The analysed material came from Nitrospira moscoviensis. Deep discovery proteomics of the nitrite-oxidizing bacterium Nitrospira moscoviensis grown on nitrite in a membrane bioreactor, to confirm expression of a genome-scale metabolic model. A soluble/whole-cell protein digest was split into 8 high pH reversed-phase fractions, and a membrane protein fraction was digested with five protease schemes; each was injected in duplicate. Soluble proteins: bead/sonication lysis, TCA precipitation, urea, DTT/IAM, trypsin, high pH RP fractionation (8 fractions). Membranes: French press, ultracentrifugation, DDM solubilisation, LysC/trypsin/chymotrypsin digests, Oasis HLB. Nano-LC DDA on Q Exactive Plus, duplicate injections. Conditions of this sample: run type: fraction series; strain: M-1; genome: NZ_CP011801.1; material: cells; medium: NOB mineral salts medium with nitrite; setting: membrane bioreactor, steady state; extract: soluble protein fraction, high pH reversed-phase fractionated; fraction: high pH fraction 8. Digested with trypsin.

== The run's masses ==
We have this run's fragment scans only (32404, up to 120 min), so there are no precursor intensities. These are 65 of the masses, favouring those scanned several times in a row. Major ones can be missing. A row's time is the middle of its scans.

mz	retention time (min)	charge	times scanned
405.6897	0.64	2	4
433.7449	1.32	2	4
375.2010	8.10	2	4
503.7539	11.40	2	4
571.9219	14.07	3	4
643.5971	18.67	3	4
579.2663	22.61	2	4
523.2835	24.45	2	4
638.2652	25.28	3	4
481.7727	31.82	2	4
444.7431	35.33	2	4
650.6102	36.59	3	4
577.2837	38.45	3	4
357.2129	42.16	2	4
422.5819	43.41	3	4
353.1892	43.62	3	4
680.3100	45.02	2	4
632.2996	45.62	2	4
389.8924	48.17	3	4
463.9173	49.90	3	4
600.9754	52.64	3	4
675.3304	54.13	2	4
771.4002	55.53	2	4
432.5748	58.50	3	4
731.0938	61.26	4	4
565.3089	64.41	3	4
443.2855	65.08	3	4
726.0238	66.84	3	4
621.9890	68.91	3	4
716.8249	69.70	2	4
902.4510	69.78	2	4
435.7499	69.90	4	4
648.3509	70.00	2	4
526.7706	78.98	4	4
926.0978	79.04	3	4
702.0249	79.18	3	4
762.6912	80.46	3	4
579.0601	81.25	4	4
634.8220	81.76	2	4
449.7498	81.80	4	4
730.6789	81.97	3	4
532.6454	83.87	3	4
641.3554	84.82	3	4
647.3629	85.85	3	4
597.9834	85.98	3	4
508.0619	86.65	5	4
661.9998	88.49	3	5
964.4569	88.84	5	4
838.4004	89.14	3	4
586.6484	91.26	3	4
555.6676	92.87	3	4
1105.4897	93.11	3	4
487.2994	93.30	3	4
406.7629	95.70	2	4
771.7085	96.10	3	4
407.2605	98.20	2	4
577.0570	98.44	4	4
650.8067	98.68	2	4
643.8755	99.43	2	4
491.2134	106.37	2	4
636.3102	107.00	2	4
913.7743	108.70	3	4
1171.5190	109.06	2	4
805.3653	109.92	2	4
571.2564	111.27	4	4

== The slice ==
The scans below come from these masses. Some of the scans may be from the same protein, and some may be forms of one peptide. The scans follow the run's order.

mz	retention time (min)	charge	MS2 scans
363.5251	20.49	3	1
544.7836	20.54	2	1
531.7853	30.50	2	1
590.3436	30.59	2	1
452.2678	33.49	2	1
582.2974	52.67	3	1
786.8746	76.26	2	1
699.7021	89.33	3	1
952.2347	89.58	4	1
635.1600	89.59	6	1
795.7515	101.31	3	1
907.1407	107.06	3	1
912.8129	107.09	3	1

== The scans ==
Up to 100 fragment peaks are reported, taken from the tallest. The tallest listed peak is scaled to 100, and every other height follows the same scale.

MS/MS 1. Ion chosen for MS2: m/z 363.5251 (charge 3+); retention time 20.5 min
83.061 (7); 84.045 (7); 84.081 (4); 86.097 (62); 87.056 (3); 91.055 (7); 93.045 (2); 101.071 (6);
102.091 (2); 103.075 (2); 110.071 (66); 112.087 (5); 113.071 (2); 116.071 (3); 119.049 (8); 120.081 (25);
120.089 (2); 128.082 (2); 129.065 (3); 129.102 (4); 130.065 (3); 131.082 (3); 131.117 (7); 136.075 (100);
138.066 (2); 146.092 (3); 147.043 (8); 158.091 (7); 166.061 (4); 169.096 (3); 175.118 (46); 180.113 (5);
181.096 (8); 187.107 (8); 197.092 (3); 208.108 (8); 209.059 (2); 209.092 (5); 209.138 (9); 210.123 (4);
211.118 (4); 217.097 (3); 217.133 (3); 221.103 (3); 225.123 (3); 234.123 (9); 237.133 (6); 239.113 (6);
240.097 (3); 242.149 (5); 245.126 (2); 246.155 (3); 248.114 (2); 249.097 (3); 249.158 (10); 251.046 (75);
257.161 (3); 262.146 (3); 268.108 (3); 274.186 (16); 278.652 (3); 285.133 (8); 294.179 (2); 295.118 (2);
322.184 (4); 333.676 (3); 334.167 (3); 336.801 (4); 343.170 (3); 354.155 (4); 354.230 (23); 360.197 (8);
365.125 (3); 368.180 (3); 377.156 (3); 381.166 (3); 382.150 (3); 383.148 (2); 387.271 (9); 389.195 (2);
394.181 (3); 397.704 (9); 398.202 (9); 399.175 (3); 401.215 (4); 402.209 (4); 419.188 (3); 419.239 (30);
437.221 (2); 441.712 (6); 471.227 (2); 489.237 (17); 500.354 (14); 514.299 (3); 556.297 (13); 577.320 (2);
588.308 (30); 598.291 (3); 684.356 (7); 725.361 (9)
Peptide call: YLQQHPFR
Probability: 99%
Identified fragments: immonium Y = 136.075 | immonium H = 110.071 | immonium L/I = 86.097 | y1 = 175.118 | y3 = 419.239 | immonium F = 120.081 | y4 = 556.297 | a2 = 249.158 | y1-17 = 158.091 | immonium Q-17 = 84.045 | y5 = 684.356 | immonium Q = 101.071 | immonium R-17 = 112.087 | int LQ = 242.149 | y3(2+) = 210.123 | y2 = 322.184 | y3-17 = 402.209 | y4(2+) = 278.652 | y5-17(2+) = 334.167 | int PF-28 = 217.133 | int QQH = 394.181 | int PF = 245.126
Looks chimeric with: VNFHVENAR (3+), giving y2 = 246.155 | y3 = 360.197 | y4 = 489.237 | y5 = 588.308 | y6 = 725.361

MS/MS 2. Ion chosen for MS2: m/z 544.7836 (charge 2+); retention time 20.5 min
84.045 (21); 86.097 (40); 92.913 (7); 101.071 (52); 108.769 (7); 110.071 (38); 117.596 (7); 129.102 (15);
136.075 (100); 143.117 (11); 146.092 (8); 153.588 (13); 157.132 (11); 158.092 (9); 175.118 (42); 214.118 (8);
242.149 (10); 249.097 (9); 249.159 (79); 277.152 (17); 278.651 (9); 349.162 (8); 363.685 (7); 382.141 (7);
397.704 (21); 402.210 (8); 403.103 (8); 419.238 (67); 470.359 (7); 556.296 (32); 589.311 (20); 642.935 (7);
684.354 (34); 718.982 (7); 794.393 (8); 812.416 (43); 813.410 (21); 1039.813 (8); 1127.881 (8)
Same neutral mass as scan 1, at another charge and at about the same time. Shared peaks include scan 1's y1, y3, y4, y4(2+) and y5.
Peptide call: YLQQHPFR
Probability: 99%
Identified fragments: immonium Y = 136.075 | a2 = 249.159 | y3 = 419.238 | immonium Q = 101.071 | y6 = 812.416 | y1 = 175.118 | immonium L/I = 86.097 | immonium H = 110.071 | y5 = 684.354 | y4 = 556.296 | immonium Q-17 = 84.045 | b2 = 277.152 | int LQ = 242.149 | y1-17 = 158.092 | y4(2+) = 278.651 | y3-17 = 402.210

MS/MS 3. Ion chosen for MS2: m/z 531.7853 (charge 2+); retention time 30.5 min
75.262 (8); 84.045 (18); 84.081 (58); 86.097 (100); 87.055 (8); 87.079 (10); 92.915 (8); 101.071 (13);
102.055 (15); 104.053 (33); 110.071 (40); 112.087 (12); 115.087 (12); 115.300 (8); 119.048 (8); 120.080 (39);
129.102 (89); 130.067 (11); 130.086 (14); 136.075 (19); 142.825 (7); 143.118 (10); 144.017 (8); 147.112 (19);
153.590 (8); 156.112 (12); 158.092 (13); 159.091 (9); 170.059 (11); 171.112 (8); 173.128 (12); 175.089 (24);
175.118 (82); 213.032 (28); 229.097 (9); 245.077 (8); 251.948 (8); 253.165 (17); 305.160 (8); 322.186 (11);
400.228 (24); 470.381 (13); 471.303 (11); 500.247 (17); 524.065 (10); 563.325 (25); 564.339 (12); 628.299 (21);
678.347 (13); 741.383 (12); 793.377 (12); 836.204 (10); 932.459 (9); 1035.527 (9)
Peptide call: IRDDQLFR
Probability: 99%
Identified fragments: immonium L/I = 86.097 | y1 = 175.118 | immonium F = 120.080 | y4 = 563.325 | b5 = 628.299 | immonium Q-17 = 84.045 | b4 = 500.247 | b2-17 = 253.165 | y1-17 = 158.092 | immonium Q = 101.071 | y5 = 678.347 | y6 = 793.377 | b6 = 741.383 | immonium R-17 = 112.087 | y2 = 322.186 | y7-17 = 932.459 | y2-17 = 305.160

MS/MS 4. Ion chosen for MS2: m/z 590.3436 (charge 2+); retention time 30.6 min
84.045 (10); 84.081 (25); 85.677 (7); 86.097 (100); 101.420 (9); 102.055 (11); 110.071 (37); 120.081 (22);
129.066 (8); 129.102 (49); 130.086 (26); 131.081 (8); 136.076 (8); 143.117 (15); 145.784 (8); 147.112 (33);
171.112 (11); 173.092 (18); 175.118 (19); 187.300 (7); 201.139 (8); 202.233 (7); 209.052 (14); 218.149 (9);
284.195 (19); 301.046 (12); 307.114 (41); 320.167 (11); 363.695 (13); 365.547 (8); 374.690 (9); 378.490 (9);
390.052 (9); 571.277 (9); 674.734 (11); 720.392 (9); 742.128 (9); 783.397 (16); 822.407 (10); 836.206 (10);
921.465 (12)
Peptide call: GLILGHGGGSLAK
Probability: 99%
Identified fragments: immonium L/I = 86.097 | y1-18 = 129.102 | immonium H = 110.071 | y1 = 147.112 | y1-17 = 130.086 | immonium K-17 = 84.081 | b3 = 284.195 | a2 = 143.117 | y8(2+) = 363.695 | b2 = 171.112 | y2 = 218.149

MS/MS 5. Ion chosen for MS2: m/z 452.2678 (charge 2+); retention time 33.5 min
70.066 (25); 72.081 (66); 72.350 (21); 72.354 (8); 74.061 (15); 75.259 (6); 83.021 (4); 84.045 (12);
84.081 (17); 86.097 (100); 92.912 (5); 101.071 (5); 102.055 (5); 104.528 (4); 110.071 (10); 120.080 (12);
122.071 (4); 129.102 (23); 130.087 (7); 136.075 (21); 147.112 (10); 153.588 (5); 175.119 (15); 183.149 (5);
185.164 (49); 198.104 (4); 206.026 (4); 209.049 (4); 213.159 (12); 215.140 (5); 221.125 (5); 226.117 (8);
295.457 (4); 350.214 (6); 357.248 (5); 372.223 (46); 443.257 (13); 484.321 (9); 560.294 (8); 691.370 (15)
Peptide call: VLTFAPGAK
Probability: 98%
Identified fragments: immonium L/I = 86.097 | immonium V = 72.081 | a2 = 185.164 | y4 = 372.223 | immonium P = 70.066 | y1-18 = 129.102 | immonium K-17 = 84.081 | y7 = 691.370 | immonium T = 74.061 | y5 = 443.257 | b2 = 213.159 | immonium F = 120.080 | y1 = 147.112 | int APG = 226.117 | y1-17 = 130.087 | int LT = 215.140

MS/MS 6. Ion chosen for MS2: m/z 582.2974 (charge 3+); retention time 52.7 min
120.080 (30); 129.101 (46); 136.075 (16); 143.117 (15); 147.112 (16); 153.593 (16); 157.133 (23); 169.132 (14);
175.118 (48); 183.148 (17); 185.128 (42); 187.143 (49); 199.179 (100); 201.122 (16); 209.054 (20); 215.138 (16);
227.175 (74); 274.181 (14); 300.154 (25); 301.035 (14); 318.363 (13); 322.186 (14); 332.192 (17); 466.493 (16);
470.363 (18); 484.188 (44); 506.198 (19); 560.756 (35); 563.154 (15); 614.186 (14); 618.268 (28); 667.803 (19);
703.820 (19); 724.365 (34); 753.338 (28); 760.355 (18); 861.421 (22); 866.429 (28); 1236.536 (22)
Peptide call: ILLAVDGSDHSYEAVR
Probability: 90%
Identified fragments: a2 = 199.179 | b2 = 227.175 | y1 = 175.118 | y10(2+) = 560.756 | y6 = 724.365 | y11(2+) = 618.268 | int EAV = 300.154 | y7 = 861.421 | y12(2+) = 667.803 | immonium Y = 136.075

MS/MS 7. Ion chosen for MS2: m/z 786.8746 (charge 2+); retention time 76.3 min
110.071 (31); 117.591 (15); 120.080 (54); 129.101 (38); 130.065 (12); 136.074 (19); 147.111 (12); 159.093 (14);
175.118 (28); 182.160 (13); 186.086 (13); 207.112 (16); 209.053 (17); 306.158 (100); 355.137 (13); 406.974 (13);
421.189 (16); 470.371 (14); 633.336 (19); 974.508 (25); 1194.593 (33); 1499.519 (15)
Peptide call: GSSFGYNNLIVDMR
Probability: 90%
Identified fragments: y2 = 306.158 | immonium F = 120.080 | y10 = 1194.593 | y1 = 175.118 | y8 = 974.508 | immonium Y = 136.074 | y5 = 633.336 | y3 = 421.189

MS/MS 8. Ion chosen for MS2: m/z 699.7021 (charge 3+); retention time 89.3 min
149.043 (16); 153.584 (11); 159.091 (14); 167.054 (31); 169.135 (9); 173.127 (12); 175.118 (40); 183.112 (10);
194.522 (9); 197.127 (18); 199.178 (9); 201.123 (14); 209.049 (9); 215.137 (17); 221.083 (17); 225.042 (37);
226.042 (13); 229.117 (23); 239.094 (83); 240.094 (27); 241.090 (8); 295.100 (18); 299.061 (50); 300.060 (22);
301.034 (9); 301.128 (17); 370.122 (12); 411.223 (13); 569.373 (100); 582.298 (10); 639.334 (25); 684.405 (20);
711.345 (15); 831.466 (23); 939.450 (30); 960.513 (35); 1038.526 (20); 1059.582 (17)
Peptide call: YHPALELDVVEFDPVVVR
Probability: 99%
Identified fragments: y5 = 569.373 | y1 = 175.118 | y8 = 960.513 | b8 = 939.450 | int PALELD = 639.334 | y7 = 831.466 | b9 = 1038.526 | y6 = 684.405 | y9 = 1059.582 | b2 = 301.128 | b6 = 711.345 | int PALE = 411.223 | b5 = 582.298

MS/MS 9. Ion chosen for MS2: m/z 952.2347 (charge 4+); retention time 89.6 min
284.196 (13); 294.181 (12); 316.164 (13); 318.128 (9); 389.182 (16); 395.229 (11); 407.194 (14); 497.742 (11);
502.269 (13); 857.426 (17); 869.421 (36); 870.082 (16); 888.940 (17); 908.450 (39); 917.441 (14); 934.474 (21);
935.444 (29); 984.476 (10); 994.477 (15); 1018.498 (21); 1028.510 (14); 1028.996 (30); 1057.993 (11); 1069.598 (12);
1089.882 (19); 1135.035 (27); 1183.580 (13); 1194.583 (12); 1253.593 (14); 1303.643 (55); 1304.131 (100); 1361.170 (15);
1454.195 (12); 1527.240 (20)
Peptide call: EPPTITLFSVLPHTRPPWPVDAASAEHMETHALR at M+2
Probability: 60%
Identified fragments: y23(2+) = 1303.643 | y23(3+) = 869.421 | y7 = 857.426 | y8 = 994.477 | b4-18 = 407.194 | y10 = 1194.583 | y8(2+) = 497.742 | y19(2+) = 1057.993

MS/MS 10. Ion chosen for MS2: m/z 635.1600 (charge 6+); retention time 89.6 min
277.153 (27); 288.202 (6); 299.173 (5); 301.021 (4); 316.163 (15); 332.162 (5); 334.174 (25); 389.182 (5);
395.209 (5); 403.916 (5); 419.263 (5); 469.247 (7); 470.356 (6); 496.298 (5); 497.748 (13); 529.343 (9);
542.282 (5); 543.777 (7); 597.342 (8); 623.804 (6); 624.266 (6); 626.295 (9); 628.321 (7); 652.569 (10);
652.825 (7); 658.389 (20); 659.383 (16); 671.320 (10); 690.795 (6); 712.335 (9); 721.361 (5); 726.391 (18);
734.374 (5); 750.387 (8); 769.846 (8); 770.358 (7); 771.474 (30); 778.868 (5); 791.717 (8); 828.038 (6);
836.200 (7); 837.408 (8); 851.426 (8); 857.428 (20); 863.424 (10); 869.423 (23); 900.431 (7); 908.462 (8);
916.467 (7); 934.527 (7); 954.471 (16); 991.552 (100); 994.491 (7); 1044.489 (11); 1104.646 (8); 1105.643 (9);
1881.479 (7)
Peptide call: EPPTITLFSVLPHTRPPWPVDAASAEHMETHALR at M+2
Probability: 90%
Identified fragments: y23(3+) = 869.423 | y7 = 857.428 | y6 = 726.391 | y8(2+) = 497.748 | y13(2+) = 712.335 | y5 = 597.342 | y14(2+) = 769.846 | y8 = 994.491 | y2 = 288.202 | y8(3+) = 332.162 | y5(2+) = 299.173 | y4 = 496.298

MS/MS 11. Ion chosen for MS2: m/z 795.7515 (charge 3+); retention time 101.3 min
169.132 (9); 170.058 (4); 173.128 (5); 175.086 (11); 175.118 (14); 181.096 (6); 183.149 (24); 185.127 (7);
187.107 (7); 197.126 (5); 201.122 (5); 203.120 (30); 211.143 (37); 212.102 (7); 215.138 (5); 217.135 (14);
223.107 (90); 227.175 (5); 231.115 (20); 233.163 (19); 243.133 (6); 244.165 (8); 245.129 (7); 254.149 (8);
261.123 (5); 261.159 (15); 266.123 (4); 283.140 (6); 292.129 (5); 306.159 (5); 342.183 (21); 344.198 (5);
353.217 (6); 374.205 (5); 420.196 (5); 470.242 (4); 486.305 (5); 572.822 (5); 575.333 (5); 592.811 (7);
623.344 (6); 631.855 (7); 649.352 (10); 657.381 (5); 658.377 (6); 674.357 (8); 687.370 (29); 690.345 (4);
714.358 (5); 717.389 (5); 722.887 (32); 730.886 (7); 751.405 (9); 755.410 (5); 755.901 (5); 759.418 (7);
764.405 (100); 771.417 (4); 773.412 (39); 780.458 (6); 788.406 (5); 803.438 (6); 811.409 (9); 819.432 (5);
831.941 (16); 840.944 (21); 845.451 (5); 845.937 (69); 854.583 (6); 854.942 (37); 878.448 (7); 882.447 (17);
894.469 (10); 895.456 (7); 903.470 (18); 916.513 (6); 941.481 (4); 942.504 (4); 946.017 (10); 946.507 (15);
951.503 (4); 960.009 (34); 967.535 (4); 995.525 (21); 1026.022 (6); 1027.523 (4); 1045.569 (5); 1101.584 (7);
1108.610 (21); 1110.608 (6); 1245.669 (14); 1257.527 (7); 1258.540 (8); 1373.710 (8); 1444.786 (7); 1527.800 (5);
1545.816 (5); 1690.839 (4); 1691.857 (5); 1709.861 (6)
Peptide call: MVLGSVSHAILHQATYPLMIFG
Probability: 99%
Identified fragments: b15-18(2+) = 764.405 | y2 = 223.107 | b16-18(2+) = 845.937 | b15(2+) = 773.412 | int PL = 211.143 | b16(2+) = 854.942 | b18(2+) = 960.009 | b14(2+) = 722.887 | a2 = 203.120 | b13(2+) = 687.370 | int PL-28 = 183.149 | int PLM = 342.183 | b10 = 995.525 | b11 = 1108.610 | b2 = 231.115 | int IF-28 = 233.163 | b17(2+) = 903.470 | b9 = 882.447 | int IF = 261.159 | int LM-28 = 217.135 | b12 = 1245.669 | b17-18(2+) = 894.469 | b8 = 811.409 | b7 = 674.357 | int AI = 185.127 | int LM = 245.129 | int SV = 187.107 | b12(2+) = 623.344 | b3 = 344.198 | b16-17 = 1691.857 | int YPL = 374.205 | int YP = 261.123 | b15 = 1545.816 | int IL = 227.175 | b15-18 = 1527.800 | b18-17(2+) = 951.503 | y8 = 941.481 | b5-18 = 470.242 | a10 = 967.535 | int HQ = 266.123

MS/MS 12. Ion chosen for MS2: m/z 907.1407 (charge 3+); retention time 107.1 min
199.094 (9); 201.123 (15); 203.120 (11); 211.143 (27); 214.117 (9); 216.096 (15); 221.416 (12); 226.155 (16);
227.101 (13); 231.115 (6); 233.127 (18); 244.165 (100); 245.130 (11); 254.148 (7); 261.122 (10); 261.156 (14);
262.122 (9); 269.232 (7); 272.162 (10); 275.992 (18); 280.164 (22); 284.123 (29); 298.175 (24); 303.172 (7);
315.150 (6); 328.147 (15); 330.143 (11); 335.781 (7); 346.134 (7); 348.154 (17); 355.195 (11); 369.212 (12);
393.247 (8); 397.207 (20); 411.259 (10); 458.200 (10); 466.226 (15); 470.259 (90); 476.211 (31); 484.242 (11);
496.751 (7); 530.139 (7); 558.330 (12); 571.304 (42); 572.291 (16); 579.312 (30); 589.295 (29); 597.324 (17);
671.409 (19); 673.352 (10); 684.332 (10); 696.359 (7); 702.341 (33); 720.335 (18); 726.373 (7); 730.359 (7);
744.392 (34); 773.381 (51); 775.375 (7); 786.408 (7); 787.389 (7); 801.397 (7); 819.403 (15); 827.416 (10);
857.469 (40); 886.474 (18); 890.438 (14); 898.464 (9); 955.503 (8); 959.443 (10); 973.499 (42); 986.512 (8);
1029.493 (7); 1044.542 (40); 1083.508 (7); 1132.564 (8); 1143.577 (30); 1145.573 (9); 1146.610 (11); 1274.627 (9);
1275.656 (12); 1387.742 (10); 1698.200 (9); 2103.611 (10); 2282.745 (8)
Peptide call: ADPISLFLPYSQLMVASLAMTPEPK
Probability: 99%
Identified fragments: y2 = 244.165 | y4 = 470.259 | y7 = 773.381 | y9 = 973.499 | y5 = 571.304 | y10 = 1044.542 | b8 = 857.469 | b7 = 744.392 | y6 = 702.341 | int PYSQ = 476.211 | b6-18 = 579.312 | int PYSQL = 589.295 | b3 = 284.123 | int PI = 211.143 | int PIS = 298.175 | int PIS-18 = 280.164 | b4 = 397.207 | int PISLFL = 671.409 | int PY-28 = 233.127 | y8 = 886.474 | int PYSQLM = 720.335 | int PYS = 348.154 | b6 = 597.324 | y2-18 = 226.155 | int SQ = 216.096 | int TPE = 328.147 | b5-18 = 466.226 | int IS = 201.123 | int PE = 227.101 | a4 = 369.212 | int PISLF = 558.330 | int PYS-18 = 330.143 | int MV-28 = 203.120 | b5 = 484.242 | int LM = 245.130 | y3-18 = 355.195 | y13 = 1387.742 | int ASL = 272.162 | y6-18 = 684.332 | int PISL = 411.259 | int PY = 261.122 | y12 = 1274.627 | y9-18 = 955.503 | int ASL-18 = 254.148 | b7-18 = 726.373 | int MV = 231.115

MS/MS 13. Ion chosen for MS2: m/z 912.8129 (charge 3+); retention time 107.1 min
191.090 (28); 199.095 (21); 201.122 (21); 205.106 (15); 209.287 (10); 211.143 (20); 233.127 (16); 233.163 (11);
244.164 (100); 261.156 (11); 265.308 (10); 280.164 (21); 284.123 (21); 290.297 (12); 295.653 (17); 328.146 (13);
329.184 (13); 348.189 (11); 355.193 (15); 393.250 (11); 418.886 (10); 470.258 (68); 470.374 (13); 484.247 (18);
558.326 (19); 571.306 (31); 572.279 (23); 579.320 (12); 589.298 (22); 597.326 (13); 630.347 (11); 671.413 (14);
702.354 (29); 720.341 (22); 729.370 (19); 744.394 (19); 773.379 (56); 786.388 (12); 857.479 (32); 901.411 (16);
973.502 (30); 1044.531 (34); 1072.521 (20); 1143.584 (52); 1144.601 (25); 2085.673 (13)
Peptide call: ADPISLFLPYSQLM(+15.99)VASLAMTPEPK at M+1
Probability: 90%
Identified fragments: y2 = 244.164 | y4 = 470.258 | y7 = 773.379 | y10 = 1044.531 | b8 = 857.479 | y5 = 571.306 | y9 = 973.502 | y6 = 702.354 | int PYSQL = 589.298 | b3 = 284.123 | int IS = 201.122 | int PI = 211.143 | int PISLF = 558.326 | b7 = 744.394 | b5 = 484.247 | y3-18 = 355.193 | int PISLFL = 671.413 | b6 = 597.326 | b6-18 = 579.320 | int SLF = 348.189

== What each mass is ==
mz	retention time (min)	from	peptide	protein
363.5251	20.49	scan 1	YLQQHPFR	Putative Universal stress protein (A0A0K2GGY3)
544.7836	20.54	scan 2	YLQQHPFR	Putative Universal stress protein (A0A0K2GGY3)
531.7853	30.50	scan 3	IRDDQLFR	speE
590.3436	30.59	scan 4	GLILGHGGGSLAK	speE
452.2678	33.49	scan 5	VLTFAPGAK	Putative Universal stress protein (A0A0K2GGY3)
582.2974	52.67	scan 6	ILLAVDGSDHSYEAVR	Putative Universal stress protein (A0A0K2GGY3)
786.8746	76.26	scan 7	GSSFGYNNLIVDMR	kdsA
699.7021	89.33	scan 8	YHPALELDVVEFDPVVVR	speE
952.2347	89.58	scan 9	EPPTITLFSVLPHTRPPWPVDAASAEHMETHALR at M+2 (uncertain)	Putative Universal stress protein (A0A0K2GGY3), if the peptide is right
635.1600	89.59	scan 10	EPPTITLFSVLPHTRPPWPVDAASAEHMETHALR at M+2	Putative Universal stress protein (A0A0K2GGY3)
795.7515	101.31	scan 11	MVLGSVSHAILHQATYPLMIFG	Putative Universal stress protein (A0A0K2GGY3)
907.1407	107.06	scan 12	ADPISLFLPYSQLMVASLAMTPEPK	speE
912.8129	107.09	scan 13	ADPISLFLPYSQLM(+15.99)VASLAMTPEPK at M+1	speE

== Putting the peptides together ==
- Scans 1, 2, 5, 6, 10 and 11: 5 peptides of Putative Universal stress protein (NITMOv2_3831, A0A0K2GGY3). These scans cover residues 3-18, 130-138, 167-208 and 266-287 of its 287 residues. Scan 9 may belong here too.
- Scans 3, 4, 8, 12 and 13: 4 peptides of Polyamine aminopropyltransferase (speE, A0A0K2GJR7). These scans cover residues 245-252, 267-291, 293-305 and 310-327 of its 516 residues.